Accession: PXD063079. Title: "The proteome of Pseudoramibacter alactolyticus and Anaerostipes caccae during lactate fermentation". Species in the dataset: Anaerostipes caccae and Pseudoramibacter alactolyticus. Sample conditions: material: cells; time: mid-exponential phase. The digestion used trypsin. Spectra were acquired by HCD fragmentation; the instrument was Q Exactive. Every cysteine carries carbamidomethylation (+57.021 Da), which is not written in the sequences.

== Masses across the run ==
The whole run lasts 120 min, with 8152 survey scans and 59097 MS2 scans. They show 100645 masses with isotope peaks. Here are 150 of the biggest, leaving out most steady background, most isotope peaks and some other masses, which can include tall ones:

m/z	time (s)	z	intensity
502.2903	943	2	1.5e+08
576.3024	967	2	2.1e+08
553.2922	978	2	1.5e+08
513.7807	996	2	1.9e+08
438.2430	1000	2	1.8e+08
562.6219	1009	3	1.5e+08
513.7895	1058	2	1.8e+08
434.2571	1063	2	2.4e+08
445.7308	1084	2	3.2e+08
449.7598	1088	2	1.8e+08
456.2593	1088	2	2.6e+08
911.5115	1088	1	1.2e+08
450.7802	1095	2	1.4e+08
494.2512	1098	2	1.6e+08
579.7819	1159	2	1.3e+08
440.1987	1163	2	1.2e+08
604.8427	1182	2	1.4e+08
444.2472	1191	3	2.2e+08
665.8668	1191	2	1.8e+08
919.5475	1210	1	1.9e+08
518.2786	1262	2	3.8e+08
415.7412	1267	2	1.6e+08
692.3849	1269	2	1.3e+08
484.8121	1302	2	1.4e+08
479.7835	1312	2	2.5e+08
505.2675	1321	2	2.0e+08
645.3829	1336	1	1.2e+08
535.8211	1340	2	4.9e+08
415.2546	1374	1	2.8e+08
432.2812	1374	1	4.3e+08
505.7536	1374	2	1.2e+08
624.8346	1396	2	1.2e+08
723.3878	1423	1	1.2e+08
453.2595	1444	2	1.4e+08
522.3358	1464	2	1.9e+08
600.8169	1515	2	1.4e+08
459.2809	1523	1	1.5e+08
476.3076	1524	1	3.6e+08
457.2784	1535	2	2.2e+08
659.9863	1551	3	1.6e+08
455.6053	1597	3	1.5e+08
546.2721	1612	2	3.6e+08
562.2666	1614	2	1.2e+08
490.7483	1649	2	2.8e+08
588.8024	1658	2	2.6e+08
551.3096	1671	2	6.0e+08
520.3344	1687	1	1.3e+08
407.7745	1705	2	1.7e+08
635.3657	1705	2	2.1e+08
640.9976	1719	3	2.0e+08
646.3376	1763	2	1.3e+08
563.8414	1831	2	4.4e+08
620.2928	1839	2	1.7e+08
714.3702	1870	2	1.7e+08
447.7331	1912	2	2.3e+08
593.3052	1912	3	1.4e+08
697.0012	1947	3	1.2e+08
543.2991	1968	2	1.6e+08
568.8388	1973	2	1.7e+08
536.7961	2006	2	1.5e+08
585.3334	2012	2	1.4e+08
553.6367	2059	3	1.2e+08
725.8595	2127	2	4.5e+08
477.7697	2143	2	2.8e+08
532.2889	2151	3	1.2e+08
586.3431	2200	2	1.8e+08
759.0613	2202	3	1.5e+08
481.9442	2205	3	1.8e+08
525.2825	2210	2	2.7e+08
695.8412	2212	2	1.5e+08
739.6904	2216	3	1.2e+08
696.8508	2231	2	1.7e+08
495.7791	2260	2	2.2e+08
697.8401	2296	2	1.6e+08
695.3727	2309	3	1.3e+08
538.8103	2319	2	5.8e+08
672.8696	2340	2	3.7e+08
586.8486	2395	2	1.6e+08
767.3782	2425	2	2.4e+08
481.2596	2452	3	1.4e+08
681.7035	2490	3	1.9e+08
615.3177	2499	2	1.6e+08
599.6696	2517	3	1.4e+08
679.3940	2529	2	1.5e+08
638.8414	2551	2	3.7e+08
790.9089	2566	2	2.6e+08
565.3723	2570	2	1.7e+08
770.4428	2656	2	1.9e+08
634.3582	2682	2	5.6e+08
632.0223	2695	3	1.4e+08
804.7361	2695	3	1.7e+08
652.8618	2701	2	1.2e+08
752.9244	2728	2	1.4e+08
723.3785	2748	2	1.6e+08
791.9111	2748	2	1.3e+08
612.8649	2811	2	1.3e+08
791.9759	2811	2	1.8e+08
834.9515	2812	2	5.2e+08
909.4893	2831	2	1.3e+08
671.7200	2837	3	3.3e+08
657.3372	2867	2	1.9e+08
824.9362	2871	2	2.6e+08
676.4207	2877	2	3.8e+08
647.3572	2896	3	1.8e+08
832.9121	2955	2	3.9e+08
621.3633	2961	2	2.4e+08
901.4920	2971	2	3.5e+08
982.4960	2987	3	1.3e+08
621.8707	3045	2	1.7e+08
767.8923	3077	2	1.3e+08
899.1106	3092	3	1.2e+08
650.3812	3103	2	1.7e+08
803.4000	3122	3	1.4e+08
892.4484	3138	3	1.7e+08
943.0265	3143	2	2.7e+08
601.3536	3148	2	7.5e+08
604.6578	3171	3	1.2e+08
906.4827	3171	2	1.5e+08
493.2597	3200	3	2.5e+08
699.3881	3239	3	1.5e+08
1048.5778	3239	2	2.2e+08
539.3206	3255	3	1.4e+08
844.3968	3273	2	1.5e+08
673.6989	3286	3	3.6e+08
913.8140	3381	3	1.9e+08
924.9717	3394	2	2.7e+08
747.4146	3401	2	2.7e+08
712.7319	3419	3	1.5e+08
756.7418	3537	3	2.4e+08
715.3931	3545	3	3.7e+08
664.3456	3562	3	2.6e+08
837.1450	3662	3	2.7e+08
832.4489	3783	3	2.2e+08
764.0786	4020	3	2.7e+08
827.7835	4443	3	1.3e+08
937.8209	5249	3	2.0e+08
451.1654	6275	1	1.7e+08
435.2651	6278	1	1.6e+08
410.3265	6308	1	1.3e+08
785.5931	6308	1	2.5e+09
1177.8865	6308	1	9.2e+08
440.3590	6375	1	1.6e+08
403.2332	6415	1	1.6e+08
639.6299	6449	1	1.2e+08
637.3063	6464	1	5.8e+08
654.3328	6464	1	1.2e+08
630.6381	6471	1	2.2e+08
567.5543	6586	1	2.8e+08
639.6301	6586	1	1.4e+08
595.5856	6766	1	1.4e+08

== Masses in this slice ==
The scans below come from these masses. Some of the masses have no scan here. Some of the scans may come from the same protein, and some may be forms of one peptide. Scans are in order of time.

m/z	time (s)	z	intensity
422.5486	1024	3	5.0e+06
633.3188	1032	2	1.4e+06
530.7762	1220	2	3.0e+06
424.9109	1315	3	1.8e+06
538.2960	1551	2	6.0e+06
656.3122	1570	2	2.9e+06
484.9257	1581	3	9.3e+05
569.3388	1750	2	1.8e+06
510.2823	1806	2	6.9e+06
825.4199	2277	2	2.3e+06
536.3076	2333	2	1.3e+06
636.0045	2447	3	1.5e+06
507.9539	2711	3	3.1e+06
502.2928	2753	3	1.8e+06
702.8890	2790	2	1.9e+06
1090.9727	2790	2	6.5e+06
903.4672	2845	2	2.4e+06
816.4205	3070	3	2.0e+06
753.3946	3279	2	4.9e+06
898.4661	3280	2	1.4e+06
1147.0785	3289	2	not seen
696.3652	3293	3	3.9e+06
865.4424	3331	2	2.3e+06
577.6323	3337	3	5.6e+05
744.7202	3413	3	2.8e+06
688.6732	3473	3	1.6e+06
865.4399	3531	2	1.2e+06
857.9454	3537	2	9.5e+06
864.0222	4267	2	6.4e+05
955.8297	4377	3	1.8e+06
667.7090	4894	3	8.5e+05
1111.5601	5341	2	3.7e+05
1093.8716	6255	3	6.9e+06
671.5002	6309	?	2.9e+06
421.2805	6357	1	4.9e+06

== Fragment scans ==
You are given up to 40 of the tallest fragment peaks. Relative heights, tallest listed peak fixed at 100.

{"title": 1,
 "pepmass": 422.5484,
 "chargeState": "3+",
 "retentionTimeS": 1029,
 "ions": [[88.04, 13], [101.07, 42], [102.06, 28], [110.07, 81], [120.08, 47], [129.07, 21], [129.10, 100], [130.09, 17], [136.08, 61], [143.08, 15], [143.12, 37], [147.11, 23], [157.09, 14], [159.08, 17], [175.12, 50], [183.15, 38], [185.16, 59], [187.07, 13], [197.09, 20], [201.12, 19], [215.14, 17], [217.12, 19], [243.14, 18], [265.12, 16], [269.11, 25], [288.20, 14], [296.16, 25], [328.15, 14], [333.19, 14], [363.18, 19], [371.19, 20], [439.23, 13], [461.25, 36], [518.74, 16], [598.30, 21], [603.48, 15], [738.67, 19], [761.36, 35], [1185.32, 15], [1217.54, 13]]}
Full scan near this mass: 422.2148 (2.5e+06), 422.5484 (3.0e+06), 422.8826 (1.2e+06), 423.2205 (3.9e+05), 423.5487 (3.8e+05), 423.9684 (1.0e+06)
Best hit: VIEYYHQSAR
Probability correct: 99%
Annotated peaks: 175.12 (y1) | 333.19 (y3) | 461.25 (y4) | 598.30 (y5) | 761.36 (y6) | 185.16 (a2) | 101.07 (immonium Q) | 102.06 (immonium E) | 110.07 (immonium H) | 136.08 (immonium Y)

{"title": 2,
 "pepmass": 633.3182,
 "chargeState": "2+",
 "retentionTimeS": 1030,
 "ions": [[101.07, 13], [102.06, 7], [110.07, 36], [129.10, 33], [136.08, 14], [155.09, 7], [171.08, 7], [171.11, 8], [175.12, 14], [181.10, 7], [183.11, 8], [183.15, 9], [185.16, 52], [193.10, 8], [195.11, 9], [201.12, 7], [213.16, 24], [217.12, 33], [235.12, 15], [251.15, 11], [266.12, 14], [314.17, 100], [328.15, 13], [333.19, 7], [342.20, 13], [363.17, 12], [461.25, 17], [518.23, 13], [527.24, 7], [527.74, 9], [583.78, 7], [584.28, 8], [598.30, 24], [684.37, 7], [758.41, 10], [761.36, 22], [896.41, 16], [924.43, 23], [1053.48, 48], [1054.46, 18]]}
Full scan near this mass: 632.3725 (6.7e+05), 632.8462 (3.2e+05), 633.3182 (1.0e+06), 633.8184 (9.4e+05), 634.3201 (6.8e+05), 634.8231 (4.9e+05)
The same neutral mass as scan 1, at another charge and at about the same time. Shared peaks include that scan's y1, y3, y4, y5 and y6.
Best hit: VIEYYHQSAR
Probability correct: 99%
Annotated peaks: 175.12 (y1) | 333.19 (y3) | 461.25 (y4) | 598.30 (y5) | 761.36 (y6) | 924.43 (y7) | 1053.48 (y8) | 527.24 (y8++) | 583.78 (y9++) | 213.16 (b2) | 342.20 (b3) | 518.23 (y8-H2O++) | 185.16 (a2) | 266.12 (int HQ) | 101.07 (immonium Q) | 102.06 (immonium E) | 110.07 (immonium H) | 136.08 (immonium Y) | 527.74 (y8++ iso1) | 584.28 (y9++ iso1)

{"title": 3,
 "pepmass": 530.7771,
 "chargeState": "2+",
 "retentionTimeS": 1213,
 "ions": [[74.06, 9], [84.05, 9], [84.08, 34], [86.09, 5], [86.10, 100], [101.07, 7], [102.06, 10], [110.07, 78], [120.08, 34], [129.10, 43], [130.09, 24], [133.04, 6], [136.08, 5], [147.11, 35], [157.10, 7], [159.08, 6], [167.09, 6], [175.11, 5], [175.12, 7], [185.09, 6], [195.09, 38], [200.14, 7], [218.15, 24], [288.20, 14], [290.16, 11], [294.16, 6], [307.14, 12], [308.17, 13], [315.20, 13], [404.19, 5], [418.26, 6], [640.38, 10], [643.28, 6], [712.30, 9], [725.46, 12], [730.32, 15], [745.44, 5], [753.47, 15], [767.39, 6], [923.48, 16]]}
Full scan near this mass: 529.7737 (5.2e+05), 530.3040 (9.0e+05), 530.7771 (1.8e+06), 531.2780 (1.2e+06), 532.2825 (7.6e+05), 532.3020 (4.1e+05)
Best hit: HGVSFDSIAK
Probability correct: 99%
Annotated peaks: 147.11 (y1) | 218.15 (y2) | 418.26 (y4) | 767.39 (y7) | 923.48 (y9) | 195.09 (b2) | 294.16 (b3) | 643.28 (b6) | 730.32 (b7) | 129.10 (y1-H2O) | 130.09 (y1-NH3) | 200.14 (y2-H2O) | 712.30 (b7-H2O) | 167.09 (a2) | 157.10 (int GV) | 84.08 (immonium K-NH3) | 86.10 (immonium L/I) | 110.07 (immonium H) | 120.08 (immonium F)

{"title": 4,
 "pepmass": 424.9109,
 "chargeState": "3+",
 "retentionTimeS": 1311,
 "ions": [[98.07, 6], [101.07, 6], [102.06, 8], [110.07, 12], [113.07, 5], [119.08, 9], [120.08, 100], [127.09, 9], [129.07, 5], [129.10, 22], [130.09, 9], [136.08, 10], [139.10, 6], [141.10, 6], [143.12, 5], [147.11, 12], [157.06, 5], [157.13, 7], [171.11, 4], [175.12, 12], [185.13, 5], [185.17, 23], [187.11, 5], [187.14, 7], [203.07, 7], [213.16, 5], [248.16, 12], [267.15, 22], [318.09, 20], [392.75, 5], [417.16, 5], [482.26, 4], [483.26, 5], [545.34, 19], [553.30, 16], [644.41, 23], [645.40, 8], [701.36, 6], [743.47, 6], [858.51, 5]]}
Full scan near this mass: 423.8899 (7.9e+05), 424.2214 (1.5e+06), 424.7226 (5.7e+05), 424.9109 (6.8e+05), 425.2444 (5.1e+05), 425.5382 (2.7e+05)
Best hit: LVSDDVVEIKR
Probability correct: 99%
Annotated peaks: 175.12 (y1) | 545.34 (y4) | 644.41 (y5) | 743.47 (y6) | 858.51 (y7) | 213.16 (b2) | 185.17 (a2) | 102.06 (immonium E)

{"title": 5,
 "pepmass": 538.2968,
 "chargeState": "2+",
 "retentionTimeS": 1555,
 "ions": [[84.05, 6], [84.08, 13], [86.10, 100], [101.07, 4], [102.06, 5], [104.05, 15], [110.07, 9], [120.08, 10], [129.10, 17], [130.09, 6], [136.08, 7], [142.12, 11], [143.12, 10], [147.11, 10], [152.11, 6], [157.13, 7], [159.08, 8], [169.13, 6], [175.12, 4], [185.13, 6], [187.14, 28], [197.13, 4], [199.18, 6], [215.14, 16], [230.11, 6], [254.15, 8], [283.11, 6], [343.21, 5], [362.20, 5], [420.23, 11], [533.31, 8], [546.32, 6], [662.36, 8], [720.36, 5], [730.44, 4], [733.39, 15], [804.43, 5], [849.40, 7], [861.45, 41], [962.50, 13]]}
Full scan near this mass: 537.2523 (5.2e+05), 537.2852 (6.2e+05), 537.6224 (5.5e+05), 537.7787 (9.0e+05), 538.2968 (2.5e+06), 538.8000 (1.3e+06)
Best hit: LTGAAELCLK
Probability correct: 99%
Annotated peaks: 147.11 (y1) | 420.23 (y3) | 533.31 (y4) | 662.36 (y5) | 733.39 (y6) | 804.43 (y7) | 861.45 (y8) | 962.50 (y9) | 215.14 (b2) | 129.10 (y1-H2O) | 130.09 (y1-NH3) | 197.13 (b2-H2O) | 254.15 (b3-H2O) | 187.14 (a2) | 159.08 (int TG) | 230.11 (int TGA) | 84.05 (immonium E-H2O) | 84.08 (immonium K-NH3) | 86.10 (immonium L/I) | 102.06 (immonium E)

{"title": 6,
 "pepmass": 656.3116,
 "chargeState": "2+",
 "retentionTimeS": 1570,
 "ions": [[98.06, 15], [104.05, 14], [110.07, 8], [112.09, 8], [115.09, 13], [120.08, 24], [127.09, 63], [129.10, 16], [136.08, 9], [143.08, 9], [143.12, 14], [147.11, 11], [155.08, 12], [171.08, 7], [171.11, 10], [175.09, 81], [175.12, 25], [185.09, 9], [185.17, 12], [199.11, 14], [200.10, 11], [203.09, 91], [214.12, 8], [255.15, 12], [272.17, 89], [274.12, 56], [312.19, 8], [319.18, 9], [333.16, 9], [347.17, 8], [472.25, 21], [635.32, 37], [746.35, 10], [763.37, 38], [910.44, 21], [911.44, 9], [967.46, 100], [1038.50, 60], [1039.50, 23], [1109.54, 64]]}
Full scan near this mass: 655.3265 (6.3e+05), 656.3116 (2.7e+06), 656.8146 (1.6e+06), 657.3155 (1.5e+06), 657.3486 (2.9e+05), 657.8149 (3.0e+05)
Best hit: AMAAGFQYAEPR
Probability correct: 99%
Annotated peaks: 175.12 (y1) | 272.17 (y2) | 472.25 (y4) | 635.32 (y5) | 763.37 (y6) | 910.44 (y7) | 967.46 (y8) | 1038.50 (y9) | 1109.54 (y10) | 203.09 (b2) | 274.12 (b3) | 255.15 (y2-NH3) | 746.35 (y6-NH3) | 175.09 (a2) | 115.09 (int AA-CO) | 143.08 (int AA) | 200.10 (int AAG) | 333.16 (int GFQ) | 347.17 (int AAGF) | 104.05 (immonium M) | 112.09 (immonium R-NH3) | 120.08 (immonium F) | 136.08 (immonium Y)

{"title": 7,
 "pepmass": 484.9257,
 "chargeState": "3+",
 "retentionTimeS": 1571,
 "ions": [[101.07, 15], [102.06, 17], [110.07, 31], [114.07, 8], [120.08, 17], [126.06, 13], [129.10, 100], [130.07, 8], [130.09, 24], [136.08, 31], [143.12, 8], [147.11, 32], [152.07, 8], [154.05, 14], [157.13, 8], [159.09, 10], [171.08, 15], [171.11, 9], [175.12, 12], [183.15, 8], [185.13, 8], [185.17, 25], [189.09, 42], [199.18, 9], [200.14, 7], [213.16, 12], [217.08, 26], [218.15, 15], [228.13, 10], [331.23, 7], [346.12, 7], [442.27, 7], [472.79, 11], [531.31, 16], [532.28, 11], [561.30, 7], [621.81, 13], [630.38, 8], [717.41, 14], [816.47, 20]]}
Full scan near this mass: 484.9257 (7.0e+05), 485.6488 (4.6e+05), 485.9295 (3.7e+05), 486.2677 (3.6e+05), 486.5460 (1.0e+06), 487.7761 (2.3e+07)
Best hit: SEEYKVSVAELAK
Probability correct: 99%
Annotated peaks: 147.11 (y1) | 218.15 (y2) | 331.23 (y3) | 531.31 (y5) | 630.38 (y6) | 717.41 (y7) | 816.47 (y8) | 472.79 (y9++) | 217.08 (b2) | 346.12 (b3) | 129.10 (y1-H2O) | 130.09 (y1-NH3) | 200.14 (y2-H2O) | 442.27 (y4-H2O) | 189.09 (a2) | 102.06 (immonium E) | 136.08 (immonium Y)

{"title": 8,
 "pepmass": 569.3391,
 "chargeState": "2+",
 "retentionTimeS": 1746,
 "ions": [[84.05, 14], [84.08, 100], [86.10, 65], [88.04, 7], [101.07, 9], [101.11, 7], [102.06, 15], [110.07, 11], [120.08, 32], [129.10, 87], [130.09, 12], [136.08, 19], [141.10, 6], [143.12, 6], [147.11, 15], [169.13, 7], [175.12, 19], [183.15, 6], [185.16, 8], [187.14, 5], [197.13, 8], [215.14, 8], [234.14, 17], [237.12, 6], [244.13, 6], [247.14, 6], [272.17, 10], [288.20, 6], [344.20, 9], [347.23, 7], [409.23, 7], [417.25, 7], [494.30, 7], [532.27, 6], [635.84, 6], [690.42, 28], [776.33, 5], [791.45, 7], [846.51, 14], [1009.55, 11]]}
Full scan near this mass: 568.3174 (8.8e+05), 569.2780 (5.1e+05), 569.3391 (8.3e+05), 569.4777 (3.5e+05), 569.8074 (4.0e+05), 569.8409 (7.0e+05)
Best hit: KYGVPVFISK
Probability correct: 99%
Annotated peaks: 147.11 (y1) | 234.14 (y2) | 347.23 (y3) | 494.30 (y4) | 690.42 (y6) | 846.51 (y8) | 791.45 (b7) | 129.10 (y1-H2O) | 130.09 (y1-NH3) | 101.11 (a1) | 344.20 (int PVF) | 84.08 (immonium K-NH3) | 86.10 (immonium L/I) | 120.08 (immonium F) | 136.08 (immonium Y)

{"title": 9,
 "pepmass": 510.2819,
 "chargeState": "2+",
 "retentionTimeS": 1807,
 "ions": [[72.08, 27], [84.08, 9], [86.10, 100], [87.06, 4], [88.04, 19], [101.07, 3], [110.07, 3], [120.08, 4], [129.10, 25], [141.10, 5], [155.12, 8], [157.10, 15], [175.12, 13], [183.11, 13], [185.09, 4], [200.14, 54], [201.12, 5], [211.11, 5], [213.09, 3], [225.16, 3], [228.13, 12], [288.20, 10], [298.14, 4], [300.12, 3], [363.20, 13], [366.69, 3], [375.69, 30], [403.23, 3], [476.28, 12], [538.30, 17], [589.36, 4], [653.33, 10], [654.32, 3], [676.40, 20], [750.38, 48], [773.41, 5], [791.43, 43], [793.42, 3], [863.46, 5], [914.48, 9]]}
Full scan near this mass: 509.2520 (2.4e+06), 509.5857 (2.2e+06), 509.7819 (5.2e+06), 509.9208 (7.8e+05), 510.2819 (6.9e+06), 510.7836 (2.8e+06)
Best hit: GVLPDSIYR
Probability correct: 98%
Annotated peaks: 175.12 (y1) | 538.30 (y4) | 653.33 (y5) | 750.38 (y6) | 375.69 (y6++) | 863.46 (y7) | 157.10 (b2) | 366.69 (y6-H2O++) | 129.10 (a2) | 183.11 (int SI-H2O) | 185.09 (int PD-CO) | 201.12 (int SI) | 213.09 (int PD) | 300.12 (int PDS) | 72.08 (immonium V) | 86.10 (immonium L/I) | 88.04 (immonium D)

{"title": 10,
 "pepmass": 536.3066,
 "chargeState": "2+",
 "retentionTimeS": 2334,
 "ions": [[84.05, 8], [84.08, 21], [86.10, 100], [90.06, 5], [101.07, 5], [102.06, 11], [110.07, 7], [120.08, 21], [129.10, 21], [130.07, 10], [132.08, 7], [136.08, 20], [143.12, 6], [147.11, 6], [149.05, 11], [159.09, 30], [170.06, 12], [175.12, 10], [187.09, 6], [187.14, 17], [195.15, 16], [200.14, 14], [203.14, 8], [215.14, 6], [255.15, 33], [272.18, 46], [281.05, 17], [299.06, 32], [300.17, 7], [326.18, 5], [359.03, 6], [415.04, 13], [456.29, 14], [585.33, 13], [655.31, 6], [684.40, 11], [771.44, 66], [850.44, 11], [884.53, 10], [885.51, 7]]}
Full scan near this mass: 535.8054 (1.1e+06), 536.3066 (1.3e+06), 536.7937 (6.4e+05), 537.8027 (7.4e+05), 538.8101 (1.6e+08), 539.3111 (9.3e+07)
Best hit: WLSVELAPR as its M+1 isotope
Probability correct: 99%
Annotated peaks: 175.12 (y1) | 272.18 (y2) | 456.29 (y4) | 585.33 (y5) | 684.40 (y6) | 771.44 (y7) | 884.53 (y8) | 300.17 (b2) | 255.15 (y2-NH3) | 326.18 (y3-NH3) | 84.05 (immonium E-H2O) | 86.10 (immonium L/I) | 102.06 (immonium E) | 159.09 (immonium W)

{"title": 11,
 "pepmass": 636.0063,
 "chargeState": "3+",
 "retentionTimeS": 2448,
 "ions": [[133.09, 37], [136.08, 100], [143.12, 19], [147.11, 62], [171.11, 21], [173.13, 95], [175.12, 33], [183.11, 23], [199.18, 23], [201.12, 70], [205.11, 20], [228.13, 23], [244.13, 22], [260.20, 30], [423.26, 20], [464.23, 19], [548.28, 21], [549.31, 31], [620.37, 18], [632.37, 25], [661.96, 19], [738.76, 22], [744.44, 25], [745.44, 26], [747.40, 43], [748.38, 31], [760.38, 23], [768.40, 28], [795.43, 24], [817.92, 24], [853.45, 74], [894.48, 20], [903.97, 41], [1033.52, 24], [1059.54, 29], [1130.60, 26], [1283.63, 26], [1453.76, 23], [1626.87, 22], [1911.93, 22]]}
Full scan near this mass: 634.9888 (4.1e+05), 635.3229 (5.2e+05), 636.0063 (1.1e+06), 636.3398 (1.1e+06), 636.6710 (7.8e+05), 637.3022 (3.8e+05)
Best hit: VTAVNGPHATLAYMGYLK
Probability correct: 90%
Annotated peaks: 147.11 (y1) | 260.20 (y2) | 423.26 (y3) | 1059.54 (y9) | 1130.60 (y10) | 768.40 (y14++) | 817.92 (y15++) | 853.45 (y16++) | 903.97 (y17++) | 201.12 (b2) | 183.11 (b2-H2O) | 173.13 (a2) | 143.12 (int AV-CO) | 171.11 (int AV) | 136.08 (immonium Y)

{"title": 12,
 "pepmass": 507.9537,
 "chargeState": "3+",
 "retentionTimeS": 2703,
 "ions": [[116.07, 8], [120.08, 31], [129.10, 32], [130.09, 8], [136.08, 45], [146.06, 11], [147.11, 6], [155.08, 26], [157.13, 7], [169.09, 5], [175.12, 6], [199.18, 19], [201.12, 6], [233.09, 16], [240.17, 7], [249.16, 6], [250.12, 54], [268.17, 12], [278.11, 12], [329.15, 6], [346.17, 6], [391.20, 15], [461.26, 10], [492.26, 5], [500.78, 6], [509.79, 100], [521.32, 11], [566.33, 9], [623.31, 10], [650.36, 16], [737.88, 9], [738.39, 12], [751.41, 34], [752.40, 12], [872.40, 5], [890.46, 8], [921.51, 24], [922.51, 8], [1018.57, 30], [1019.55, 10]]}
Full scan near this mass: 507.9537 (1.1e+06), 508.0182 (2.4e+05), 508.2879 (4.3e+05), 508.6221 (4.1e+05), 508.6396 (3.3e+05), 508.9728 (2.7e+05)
Best hit: NYLIPGITEAFRK
Probability correct: 99%
Annotated peaks: 147.11 (y1) | 521.32 (y4) | 650.36 (y5) | 751.41 (y6) | 921.51 (y8) | 461.26 (y8++) | 1018.57 (y9) | 509.79 (y9++) | 566.33 (y10++) | 278.11 (b2) | 391.20 (b3) | 129.10 (y1-H2O) | 130.09 (y1-NH3) | 500.78 (y9-H2O++) | 250.12 (a2) | 155.08 (int PG) | 268.17 (int IPG) | 120.08 (immonium F) | 136.08 (immonium Y)

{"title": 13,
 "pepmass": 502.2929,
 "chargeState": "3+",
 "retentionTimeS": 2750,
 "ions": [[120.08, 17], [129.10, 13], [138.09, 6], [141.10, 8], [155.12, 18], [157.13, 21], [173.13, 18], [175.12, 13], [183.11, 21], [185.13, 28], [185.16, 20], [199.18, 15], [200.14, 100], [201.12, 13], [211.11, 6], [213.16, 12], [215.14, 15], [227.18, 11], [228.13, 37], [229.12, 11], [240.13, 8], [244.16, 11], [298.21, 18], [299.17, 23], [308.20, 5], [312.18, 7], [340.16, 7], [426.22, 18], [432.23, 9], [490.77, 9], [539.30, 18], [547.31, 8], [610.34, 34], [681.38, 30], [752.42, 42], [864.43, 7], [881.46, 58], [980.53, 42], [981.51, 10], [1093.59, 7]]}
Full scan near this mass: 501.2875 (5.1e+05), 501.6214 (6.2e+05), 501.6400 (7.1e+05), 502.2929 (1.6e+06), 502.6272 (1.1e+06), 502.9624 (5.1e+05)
Best hit: NLAIIVEAAAINHR
Probability correct: 99%
Annotated peaks: 175.12 (y1) | 312.18 (y2) | 426.22 (y3) | 539.30 (y4) | 610.34 (y5) | 681.38 (y6) | 752.42 (y7) | 881.46 (y8) | 980.53 (y9) | 490.77 (y9++) | 547.31 (y10++) | 228.13 (b2) | 299.17 (b3) | 864.43 (y8-NH3) | 432.23 (y8-H2O++) | 211.11 (b2-NH3) | 200.14 (a2) | 157.13 (int LA-CO) | 185.13 (int LA) | 185.16 (int IV-CO) | 199.18 (int II-CO) | 201.12 (int VE-CO) | 213.16 (int IV) | 227.18 (int II) | 229.12 (int VE) | 298.21 (int LAI)

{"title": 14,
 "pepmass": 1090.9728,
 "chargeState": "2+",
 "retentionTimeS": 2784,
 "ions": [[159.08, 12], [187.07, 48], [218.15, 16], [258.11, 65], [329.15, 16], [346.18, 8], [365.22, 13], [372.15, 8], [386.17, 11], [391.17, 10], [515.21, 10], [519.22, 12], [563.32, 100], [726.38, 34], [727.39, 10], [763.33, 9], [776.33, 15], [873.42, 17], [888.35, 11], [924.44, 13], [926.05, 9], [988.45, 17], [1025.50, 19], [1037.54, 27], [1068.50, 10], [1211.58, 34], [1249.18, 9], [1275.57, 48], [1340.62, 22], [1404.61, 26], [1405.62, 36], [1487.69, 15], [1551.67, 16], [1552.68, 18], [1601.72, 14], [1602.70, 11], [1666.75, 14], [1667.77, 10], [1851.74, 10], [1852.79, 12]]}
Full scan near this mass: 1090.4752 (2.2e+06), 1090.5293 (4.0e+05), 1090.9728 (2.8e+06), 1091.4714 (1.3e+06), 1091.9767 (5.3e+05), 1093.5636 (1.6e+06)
Best hit: none found

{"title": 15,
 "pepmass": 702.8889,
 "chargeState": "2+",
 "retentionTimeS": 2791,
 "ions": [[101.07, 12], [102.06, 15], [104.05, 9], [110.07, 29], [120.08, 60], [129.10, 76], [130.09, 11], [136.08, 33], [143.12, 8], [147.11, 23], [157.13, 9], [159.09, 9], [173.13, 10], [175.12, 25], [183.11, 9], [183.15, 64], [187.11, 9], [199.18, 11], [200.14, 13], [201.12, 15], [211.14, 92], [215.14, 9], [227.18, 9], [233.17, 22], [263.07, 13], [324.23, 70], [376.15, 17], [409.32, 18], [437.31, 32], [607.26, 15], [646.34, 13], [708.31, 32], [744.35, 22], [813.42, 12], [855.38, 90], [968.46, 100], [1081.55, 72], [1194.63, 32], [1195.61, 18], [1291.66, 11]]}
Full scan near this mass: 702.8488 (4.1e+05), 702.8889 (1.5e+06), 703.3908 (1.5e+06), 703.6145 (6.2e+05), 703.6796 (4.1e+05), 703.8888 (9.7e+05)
Best hit: IPIIIFTCSGGAR
Probability correct: 99%
Annotated peaks: 175.12 (y1) | 607.26 (y6) | 708.31 (y7) | 855.38 (y8) | 968.46 (y9) | 1081.55 (y10) | 1194.63 (y11) | 646.34 (y12++) | 211.14 (b2) | 324.23 (b3) | 437.31 (b4) | 183.15 (a2) | 409.32 (a4) | 199.18 (int II-CO) | 227.18 (int II) | 120.08 (immonium F)

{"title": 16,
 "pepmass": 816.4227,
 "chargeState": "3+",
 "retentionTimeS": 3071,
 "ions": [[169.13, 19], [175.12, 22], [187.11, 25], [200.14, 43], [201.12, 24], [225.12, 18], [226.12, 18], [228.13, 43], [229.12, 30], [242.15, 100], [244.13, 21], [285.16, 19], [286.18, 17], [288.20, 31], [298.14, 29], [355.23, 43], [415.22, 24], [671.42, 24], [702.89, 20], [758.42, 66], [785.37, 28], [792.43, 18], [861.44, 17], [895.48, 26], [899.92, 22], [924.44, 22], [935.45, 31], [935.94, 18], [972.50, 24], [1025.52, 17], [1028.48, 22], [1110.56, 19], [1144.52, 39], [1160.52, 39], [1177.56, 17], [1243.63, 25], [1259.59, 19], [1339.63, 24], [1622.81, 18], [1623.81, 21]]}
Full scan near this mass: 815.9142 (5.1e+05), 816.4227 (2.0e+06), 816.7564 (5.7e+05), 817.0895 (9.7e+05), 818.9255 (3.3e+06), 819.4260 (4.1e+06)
Best hit: NIGIEQAVSEYTGLDADSPIAKR
Probability correct: 90%
Annotated peaks: 175.12 (y1) | 671.42 (y6) | 972.50 (y9) | 1622.81 (y15) | 861.44 (y16++) | 1025.52 (y19++) | 1110.56 (y21++) | 228.13 (b2) | 285.16 (b3) | 200.14 (a2) | 1623.81 (y15 iso1)

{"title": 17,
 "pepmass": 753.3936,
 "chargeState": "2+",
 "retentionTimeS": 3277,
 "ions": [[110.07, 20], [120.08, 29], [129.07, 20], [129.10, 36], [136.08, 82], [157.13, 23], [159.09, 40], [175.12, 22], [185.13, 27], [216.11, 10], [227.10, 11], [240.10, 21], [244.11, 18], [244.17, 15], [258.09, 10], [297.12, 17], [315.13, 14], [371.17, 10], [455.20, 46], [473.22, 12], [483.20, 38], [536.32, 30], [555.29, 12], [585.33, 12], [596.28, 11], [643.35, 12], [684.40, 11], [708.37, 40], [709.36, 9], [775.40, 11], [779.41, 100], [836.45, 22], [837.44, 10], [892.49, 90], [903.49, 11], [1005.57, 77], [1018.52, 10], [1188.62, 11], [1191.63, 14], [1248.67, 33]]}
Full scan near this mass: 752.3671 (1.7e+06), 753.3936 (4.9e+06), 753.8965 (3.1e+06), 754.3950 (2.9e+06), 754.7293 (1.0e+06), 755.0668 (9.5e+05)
Best hit: EQGWLIAGDTLFR
Probability correct: 99%
Annotated peaks: 175.12 (y1) | 536.32 (y4) | 708.37 (y6) | 779.41 (y7) | 892.49 (y8) | 1005.57 (y9) | 1248.67 (y11) | 315.13 (b3) | 240.10 (b2-H2O) | 297.12 (b3-H2O) | 483.20 (b4-H2O) | 709.36 (b6-H2O) | 129.07 (int AG) | 157.13 (int IA-CO) | 185.13 (int IA) | 120.08 (immonium F) | 159.09 (immonium W)

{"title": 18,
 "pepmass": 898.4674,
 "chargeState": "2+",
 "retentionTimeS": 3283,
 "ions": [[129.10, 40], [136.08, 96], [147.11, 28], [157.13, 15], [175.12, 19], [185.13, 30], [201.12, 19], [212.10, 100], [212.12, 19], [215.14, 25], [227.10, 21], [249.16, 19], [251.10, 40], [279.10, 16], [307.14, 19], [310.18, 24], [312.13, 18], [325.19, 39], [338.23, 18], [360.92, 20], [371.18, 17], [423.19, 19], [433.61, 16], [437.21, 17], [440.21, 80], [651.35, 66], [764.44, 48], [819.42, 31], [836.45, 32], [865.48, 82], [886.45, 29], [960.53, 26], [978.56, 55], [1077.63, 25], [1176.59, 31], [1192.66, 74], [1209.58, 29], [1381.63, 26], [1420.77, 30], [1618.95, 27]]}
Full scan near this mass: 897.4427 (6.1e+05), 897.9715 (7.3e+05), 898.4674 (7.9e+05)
Best hit: DYPN[+0.9840]IDVITLGGNLYK
Probability correct: 55%
Alternatives: DYPNIDVITLGGNLYK as its M+1 isotope 35%
The extra dalton could be deamidation or an isotope peak.
Annotated peaks (best match): 147.11 (y1) | 310.18 (y2) | 651.35 (y6) | 764.44 (y7) | 865.48 (y8) | 978.56 (y9) | 1077.63 (y10) | 1192.66 (y11) | 1420.77 (y13) | 279.10 (b2) | 129.10 (y1-H2O) | 251.10 (a2) | 215.14 (int IT) | 136.08 (immonium Y)

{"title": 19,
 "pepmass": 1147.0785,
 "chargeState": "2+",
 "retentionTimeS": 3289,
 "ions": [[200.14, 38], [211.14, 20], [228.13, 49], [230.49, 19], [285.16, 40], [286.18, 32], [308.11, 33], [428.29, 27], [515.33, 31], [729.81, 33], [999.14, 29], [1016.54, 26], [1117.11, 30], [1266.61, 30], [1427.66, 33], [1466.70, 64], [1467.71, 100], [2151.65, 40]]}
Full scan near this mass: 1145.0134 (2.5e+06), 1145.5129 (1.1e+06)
Best hit: NIGIEQAVSEYTGLDADSPIAK as its M+2 isotope
Probability correct: 60%
Alternatives: something unlisted 40%
Annotated peaks: 428.29 (y4) | 515.33 (y5) | 1466.70 (y14) | 228.13 (b2) | 285.16 (b3) | 200.14 (a2) | 1467.71 (y14 iso1)

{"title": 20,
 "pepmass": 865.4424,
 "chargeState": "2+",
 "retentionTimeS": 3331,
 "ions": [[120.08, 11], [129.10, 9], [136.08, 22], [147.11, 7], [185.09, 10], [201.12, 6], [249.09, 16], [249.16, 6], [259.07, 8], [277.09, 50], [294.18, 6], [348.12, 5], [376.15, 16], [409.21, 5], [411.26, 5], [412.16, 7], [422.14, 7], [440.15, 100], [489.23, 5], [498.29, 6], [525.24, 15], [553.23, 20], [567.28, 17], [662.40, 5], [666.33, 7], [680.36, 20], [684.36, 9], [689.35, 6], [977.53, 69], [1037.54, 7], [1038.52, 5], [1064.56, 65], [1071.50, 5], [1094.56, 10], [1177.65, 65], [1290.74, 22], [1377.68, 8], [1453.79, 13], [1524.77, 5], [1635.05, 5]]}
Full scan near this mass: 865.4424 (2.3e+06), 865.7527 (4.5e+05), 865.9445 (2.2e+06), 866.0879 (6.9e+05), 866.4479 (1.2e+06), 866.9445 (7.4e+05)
Best hit: M[+15.9949]EYILSPSILSADFK
Probability correct: 99%
Annotated peaks: 147.11 (y1) | 294.18 (y2) | 409.21 (y3) | 567.28 (y5) | 680.36 (y6) | 977.53 (y9) | 1064.56 (y10) | 1177.65 (y11) | 1453.79 (y13) | 277.09 (b2) | 440.15 (b3) | 553.23 (b4) | 129.10 (y1-H2O) | 259.07 (b2-H2O) | 376.15 (b3-CH4SO) | 422.14 (b3-H2O) | 489.23 (b4-CH4SO) | 249.09 (a2) | 412.16 (a3) | 525.24 (a4) | 185.09 (int SP) | 201.12 (int LS) | 411.26 (int ILSP) | 498.29 (int PSILS) | 120.08 (immonium F) | 136.08 (immonium Y)

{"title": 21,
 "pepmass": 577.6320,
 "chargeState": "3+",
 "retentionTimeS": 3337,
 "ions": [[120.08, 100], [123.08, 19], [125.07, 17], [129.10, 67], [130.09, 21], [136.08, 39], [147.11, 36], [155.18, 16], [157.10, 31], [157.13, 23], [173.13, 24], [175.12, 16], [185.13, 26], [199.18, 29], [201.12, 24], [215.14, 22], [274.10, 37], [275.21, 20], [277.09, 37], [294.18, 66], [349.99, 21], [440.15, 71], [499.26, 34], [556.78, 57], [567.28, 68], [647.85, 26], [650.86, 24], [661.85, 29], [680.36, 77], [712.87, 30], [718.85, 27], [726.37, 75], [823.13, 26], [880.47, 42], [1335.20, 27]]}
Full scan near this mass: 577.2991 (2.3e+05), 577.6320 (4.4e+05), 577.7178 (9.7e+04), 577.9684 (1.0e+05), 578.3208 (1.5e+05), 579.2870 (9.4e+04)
Best hit: M[+15.9949]EYILSPSILSADFK as its M+1 isotope
Probability correct: 99%
Annotated peaks: 147.11 (y1) | 294.18 (y2) | 567.28 (y5) | 680.36 (y6) | 880.47 (y8) | 277.09 (b2) | 440.15 (b3) | 129.10 (y1-H2O) | 130.09 (y1-NH3) | 173.13 (int LS-CO) | 201.12 (int LS) | 274.10 (int SAD) | 120.08 (immonium F) | 136.08 (immonium Y)

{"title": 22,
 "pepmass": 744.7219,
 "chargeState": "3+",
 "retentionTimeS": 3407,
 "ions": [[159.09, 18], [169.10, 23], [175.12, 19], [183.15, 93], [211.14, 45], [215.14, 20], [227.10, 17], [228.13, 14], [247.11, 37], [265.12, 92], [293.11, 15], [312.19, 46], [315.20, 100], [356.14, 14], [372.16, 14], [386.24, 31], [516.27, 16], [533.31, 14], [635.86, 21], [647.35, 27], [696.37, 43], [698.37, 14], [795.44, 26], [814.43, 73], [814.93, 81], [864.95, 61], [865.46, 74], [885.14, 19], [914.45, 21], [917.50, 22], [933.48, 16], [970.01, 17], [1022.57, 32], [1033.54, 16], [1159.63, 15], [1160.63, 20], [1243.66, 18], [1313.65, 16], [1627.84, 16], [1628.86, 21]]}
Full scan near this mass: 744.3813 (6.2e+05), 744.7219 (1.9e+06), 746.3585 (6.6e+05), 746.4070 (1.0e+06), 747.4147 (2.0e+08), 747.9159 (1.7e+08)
Best hit: EYPITPEELHNLVYFAPAK as its M+1 isotope
Probability correct: 99%
Annotated peaks: 315.20 (y3) | 386.24 (y4) | 533.31 (y5) | 696.37 (y6) | 795.44 (y7) | 1022.57 (y9) | 1159.63 (y10) | 1627.84 (y14) | 814.43 (y14++) | 864.95 (y15++) | 970.01 (y17++) | 293.11 (b2) | 372.16 (b3-H2O) | 914.45 (b15-H2O++) | 265.12 (a2) | 169.10 (int AP) | 183.15 (int PI-CO) | 211.14 (int PI) | 215.14 (int IT) | 227.10 (int PE) | 228.13 (int NL) | 312.19 (int PIT) | 356.14 (int PEE) | 814.93 (y14++ iso1) | 865.46 (y15++ iso1) | 1160.63 (y10 iso1)

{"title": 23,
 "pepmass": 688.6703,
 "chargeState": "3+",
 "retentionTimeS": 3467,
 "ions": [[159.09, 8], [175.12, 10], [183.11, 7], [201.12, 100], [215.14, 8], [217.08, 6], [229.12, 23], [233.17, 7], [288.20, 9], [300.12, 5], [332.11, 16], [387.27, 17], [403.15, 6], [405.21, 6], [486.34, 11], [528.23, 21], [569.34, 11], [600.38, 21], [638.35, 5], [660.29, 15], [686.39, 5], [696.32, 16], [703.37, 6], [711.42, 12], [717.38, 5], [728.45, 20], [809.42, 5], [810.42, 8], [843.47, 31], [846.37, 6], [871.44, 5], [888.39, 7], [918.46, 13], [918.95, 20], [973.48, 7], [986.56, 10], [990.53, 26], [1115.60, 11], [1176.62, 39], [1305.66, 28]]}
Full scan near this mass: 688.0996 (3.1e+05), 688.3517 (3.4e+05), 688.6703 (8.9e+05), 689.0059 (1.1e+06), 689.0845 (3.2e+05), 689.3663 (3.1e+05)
Best hit: DLSEDAKEWFDQNVVIR
Probability correct: 90%
Annotated peaks: 175.12 (y1) | 288.20 (y2) | 387.27 (y3) | 486.34 (y4) | 600.38 (y5) | 728.45 (y6) | 843.47 (y7) | 990.53 (y8) | 1176.62 (y9) | 1305.66 (y10) | 717.38 (y11++) | 810.42 (y13++) | 918.46 (y15++) | 229.12 (b2) | 888.39 (b8) | 711.42 (y6-NH3) | 201.12 (a2) | 217.08 (int SE) | 332.11 (int SED) | 403.15 (int SEDA) | 159.09 (immonium W) | 918.95 (y15++ iso1)

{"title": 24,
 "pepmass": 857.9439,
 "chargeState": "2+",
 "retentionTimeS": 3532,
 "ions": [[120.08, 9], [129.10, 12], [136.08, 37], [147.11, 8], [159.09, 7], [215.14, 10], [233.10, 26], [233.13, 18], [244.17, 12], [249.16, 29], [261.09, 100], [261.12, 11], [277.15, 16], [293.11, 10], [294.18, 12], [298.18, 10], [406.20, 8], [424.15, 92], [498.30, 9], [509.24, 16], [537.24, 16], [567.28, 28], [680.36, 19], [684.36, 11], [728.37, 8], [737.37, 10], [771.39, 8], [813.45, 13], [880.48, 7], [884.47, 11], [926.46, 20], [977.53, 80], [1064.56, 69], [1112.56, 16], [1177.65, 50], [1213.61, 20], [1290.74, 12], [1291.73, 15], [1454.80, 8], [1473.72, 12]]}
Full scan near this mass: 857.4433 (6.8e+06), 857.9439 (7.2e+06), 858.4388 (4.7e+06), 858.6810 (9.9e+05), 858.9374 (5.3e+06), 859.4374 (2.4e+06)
Best hit: MEYILSPSILSADFK as its M+1 isotope
Probability correct: 99%
Annotated peaks: 147.11 (y1) | 294.18 (y2) | 567.28 (y5) | 680.36 (y6) | 880.48 (y8) | 977.53 (y9) | 1064.56 (y10) | 1177.65 (y11) | 261.09 (b2) | 424.15 (b3) | 537.24 (b4) | 129.10 (y1-H2O) | 277.15 (y2-NH3) | 233.10 (a2) | 509.24 (a4) | 293.11 (int EY) | 298.18 (int LSP) | 406.20 (int EYI) | 498.30 (int PSILS) | 120.08 (immonium F) | 136.08 (immonium Y)

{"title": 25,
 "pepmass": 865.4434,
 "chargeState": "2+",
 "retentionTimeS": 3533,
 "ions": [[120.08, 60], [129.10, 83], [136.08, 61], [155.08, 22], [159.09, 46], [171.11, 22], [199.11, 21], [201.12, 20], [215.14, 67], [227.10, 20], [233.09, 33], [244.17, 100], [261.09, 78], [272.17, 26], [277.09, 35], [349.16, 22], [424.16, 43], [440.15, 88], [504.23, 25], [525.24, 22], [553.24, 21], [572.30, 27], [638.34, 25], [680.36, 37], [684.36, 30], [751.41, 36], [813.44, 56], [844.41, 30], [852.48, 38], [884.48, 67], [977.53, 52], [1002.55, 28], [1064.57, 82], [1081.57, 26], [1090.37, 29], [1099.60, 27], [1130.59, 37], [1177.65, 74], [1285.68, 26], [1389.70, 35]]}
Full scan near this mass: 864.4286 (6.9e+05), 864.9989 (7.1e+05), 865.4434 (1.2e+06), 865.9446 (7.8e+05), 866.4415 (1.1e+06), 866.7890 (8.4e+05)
Same precursor as scan 20, but 3 min later. The peaks in common include scan 20's b2, b3, b4, y6, y9, y10 and y11.
Best hit: M[+15.9949]EYILSPSILSADFK
Probability correct: 90%
Annotated peaks: 680.36 (y6) | 977.53 (y9) | 1064.57 (y10) | 1177.65 (y11) | 277.09 (b2) | 440.15 (b3) | 553.24 (b4) | 129.10 (y1-H2O) | 1099.60 (b10-CH4SO) | 120.08 (immonium F) | 136.08 (immonium Y)

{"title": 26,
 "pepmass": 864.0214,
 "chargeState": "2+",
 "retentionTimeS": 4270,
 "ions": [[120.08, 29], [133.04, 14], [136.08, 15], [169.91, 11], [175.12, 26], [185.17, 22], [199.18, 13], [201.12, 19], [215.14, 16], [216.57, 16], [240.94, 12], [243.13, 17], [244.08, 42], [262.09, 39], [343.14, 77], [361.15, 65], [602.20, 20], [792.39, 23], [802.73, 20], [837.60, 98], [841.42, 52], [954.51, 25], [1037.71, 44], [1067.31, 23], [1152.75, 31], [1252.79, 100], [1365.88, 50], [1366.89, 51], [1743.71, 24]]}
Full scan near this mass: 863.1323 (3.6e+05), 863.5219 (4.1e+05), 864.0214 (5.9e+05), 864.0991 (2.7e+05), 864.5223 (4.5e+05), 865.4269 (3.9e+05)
Best hit: CTVITNSIPIILLLR as its M+1 isotope
Probability correct: 90%
Annotated peaks: 175.12 (y1) | 837.60 (y7) | 1037.71 (y9) | 1252.79 (y11) | 1365.88 (y12) | 262.09 (b2) | 361.15 (b3) | 244.08 (b2-H2O) | 343.14 (b3-H2O) | 133.04 (a1) | 201.12 (int TV) | 215.14 (int IT) | 1366.89 (y12 iso1)

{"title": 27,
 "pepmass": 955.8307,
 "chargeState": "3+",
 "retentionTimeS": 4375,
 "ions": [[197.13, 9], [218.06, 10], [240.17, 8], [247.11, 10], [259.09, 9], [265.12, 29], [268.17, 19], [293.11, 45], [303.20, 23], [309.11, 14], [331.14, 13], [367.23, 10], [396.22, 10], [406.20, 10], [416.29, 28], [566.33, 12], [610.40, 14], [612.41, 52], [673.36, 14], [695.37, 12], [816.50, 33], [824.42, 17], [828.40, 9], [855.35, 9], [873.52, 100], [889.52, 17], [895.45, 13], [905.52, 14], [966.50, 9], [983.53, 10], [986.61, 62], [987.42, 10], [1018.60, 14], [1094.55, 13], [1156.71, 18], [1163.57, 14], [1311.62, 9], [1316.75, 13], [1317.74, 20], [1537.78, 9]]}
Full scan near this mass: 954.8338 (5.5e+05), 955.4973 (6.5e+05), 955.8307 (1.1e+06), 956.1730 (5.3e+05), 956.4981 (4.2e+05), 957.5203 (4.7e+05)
Best hit: LGLVGGLSYQDILTYFKSDKSAGQM[+15.9949]R as its M+2 isotope
Probability correct: 40%
Alternatives: something unlisted 60%
Annotated peaks: 824.42 (y14++) | 610.40 (b7)

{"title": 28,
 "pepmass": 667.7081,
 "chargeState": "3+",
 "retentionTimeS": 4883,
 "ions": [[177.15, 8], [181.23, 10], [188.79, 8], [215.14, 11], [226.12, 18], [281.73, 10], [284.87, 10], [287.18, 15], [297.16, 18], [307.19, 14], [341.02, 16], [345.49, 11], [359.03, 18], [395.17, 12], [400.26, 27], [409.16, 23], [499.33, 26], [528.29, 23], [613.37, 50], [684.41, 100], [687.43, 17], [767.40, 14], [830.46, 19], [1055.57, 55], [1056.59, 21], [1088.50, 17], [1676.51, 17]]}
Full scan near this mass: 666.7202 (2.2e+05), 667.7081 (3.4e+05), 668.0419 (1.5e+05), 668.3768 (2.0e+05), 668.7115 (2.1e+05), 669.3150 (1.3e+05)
Best hit: no confident match

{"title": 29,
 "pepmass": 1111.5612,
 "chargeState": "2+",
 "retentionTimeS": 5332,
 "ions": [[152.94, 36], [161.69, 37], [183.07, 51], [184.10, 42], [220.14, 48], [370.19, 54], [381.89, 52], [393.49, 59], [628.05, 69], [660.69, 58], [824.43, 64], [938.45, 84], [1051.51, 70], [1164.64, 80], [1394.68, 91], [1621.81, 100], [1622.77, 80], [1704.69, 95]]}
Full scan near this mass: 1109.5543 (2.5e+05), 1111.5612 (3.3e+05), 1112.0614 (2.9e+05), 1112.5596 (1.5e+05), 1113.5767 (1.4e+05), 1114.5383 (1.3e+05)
Best hit: LSIGTENIDDILEDLSEAFK
Probability correct: 60%
Alternatives: something unlisted 40%
Annotated peaks: 938.45 (y8) | 1051.51 (y9) | 1394.68 (y12) | 1621.81 (y14)

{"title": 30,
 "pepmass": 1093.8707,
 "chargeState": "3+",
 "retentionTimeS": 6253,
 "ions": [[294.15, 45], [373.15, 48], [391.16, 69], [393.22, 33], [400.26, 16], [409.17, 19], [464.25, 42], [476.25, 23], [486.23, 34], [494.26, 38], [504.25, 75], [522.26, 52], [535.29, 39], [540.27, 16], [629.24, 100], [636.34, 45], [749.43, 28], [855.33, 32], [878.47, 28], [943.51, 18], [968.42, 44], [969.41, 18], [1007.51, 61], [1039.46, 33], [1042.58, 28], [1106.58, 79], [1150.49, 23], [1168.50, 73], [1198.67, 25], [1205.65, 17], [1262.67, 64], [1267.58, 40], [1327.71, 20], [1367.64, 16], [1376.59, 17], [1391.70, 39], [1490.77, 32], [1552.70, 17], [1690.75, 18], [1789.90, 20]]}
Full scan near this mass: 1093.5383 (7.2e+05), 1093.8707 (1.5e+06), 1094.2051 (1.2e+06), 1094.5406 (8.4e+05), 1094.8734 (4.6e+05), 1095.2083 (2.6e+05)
Best hit: GYSTIPESEADPEIAEVVEGVVEEITAAVM[+15.9949]K as its M+1 isotope
Probability correct: 99%
Annotated peaks: 294.15 (y2) | 393.22 (y3) | 464.25 (y4) | 535.29 (y5) | 636.34 (y6) | 749.43 (y7) | 878.47 (y8) | 1007.51 (y9) | 1106.58 (y10) | 1205.65 (y11) | 1262.67 (y12) | 1391.70 (y13) | 1490.77 (y14) | 409.17 (b4) | 522.26 (b5) | 1150.49 (b11) | 1376.59 (b13) | 400.26 (y4-CH4SO) | 943.51 (y9-CH4SO) | 1042.58 (y10-CH4SO) | 1198.67 (y12-CH4SO) | 1327.71 (y13-CH4SO) | 391.16 (b4-H2O) | 504.25 (b5-H2O) | 494.26 (a5) | 540.27 (int PEIAE) | 629.24 (int PESEAD)

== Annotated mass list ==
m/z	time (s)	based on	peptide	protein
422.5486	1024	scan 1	VIEYYHQSAR	Mannitol dehydrogenase domain protein (B0MBZ7)
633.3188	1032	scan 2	VIEYYHQSAR	Mannitol dehydrogenase domain protein (B0MBZ7)
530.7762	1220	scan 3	HGVSFDSIAK	Mannitol dehydrogenase domain protein (B0MBZ7)
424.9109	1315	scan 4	LVSDDVVEIKR	hprK
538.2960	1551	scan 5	LTGAAELCLK	Mannitol dehydrogenase domain protein (B0MBZ7)
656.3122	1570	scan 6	AMAAGFQYAEPR	Mannitol dehydrogenase domain protein (B0MBZ7)
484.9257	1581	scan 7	SEEYKVSVAELAK	hprK
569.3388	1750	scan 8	KYGVPVFISK	hprK
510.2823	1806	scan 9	GVLPDSIYR	Mannitol dehydrogenase domain protein (B0MBZ7)
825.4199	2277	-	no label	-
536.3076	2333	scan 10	WLSVELAPR as its M+1 isotope	hprK
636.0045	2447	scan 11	VTAVNGPHATLAYMGYLK	Mannitol dehydrogenase domain protein (B0MBZ7)
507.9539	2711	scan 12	NYLIPGITEAFRK	Mannitol dehydrogenase domain protein (B0MBZ7)
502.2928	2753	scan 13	NLAIIVEAAAINHR	hprK
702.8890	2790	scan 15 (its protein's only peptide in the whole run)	IPIIIFTCSGGAR	accD (rests on one peptide)
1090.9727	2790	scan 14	no label	-
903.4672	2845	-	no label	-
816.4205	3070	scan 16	NIGIEQAVSEYTGLDADSPIAKR	Mannitol dehydrogenase domain protein (B0MBZ7)
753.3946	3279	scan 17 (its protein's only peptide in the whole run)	EQGWLIAGDTLFR	Metallo-beta-lactamase domain protein (B0MCP6) (rests on one peptide)
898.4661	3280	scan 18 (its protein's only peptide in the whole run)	DYPN[+0.9840]IDVITLGGNLYK (uncertain)	Lactose phosphotransferase system repressor (B0MBZ8) (rests on one peptide)
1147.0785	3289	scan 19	NIGIEQAVSEYTGLDADSPIAK as its M+2 isotope (uncertain)	Mannitol dehydrogenase domain protein (B0MBZ7), if the peptide is right
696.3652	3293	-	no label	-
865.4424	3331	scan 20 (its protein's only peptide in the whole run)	M[+15.9949]EYILSPSILSADFK	rpe (rests on one peptide)
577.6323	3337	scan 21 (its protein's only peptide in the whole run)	M[+15.9949]EYILSPSILSADFK as its M+1 isotope	rpe (rests on one peptide)
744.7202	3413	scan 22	EYPITPEELHNLVYFAPAK as its M+1 isotope	Mannitol dehydrogenase domain protein (B0MBZ7)
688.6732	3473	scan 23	DLSEDAKEWFDQNVVIR	Mannitol dehydrogenase domain protein (B0MBZ7)
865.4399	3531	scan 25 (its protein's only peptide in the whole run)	M[+15.9949]EYILSPSILSADFK	rpe (rests on one peptide)
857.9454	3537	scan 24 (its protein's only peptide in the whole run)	MEYILSPSILSADFK as its M+1 isotope	rpe (rests on one peptide)
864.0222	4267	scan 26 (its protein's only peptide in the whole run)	CTVITNSIPIILLLR as its M+1 isotope	Lactose phosphotransferase system repressor (B0MBZ8) (rests on one peptide)
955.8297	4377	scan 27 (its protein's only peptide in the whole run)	LGLVGGLSYQDILTYFKSDKSAGQM[+15.9949]R as its M+2 isotope (only a guess)	TraD/TraG TraM recognition site domain-containing protein (B0MF24), if the peptide is right (rests on one peptide)
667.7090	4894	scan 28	no label	-
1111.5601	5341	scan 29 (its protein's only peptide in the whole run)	LSIGTENIDDILEDLSEAFK (uncertain)	O-acetylhomoserine aminocarboxypropyltransferase/cysteine synthase (B0MEJ8), if the peptide is right (rests on one peptide)
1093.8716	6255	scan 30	GYSTIPESEADPEIAEVVEGVVEEITAAVM[+15.9949]K as its M+1 isotope	Mannitol dehydrogenase domain protein (B0MBZ7)
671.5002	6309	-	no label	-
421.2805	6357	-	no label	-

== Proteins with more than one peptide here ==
- Scans 1, 2, 3, 5, 6, 9, 11, 12, 16, 22, 23 and 30: 11 peptides of Mannitol dehydrogenase domain protein (ANACAC_00940, B0MBZ7, Anaerostipes caccae). These scans cover residues 127-156, 212-288, 303-334 and 347-379 of its 379 residues. Scan 19 may belong here too.
- Scans 4, 7, 8, 10 and 13: 5 peptides of HPr kinase/phosphorylase (hprK, B0MAR1, Anaerostipes caccae). These scans cover residues 2-14, 110-119, 132-140, 179-189 and 276-289 of its 311 residues.
- Scans 18 and 26: 2 peptides of Lactose phosphotransferase system repressor (ANACAC_00941, B0MBZ8, Anaerostipes caccae). These scans cover residues 117-147 of its 235 residues.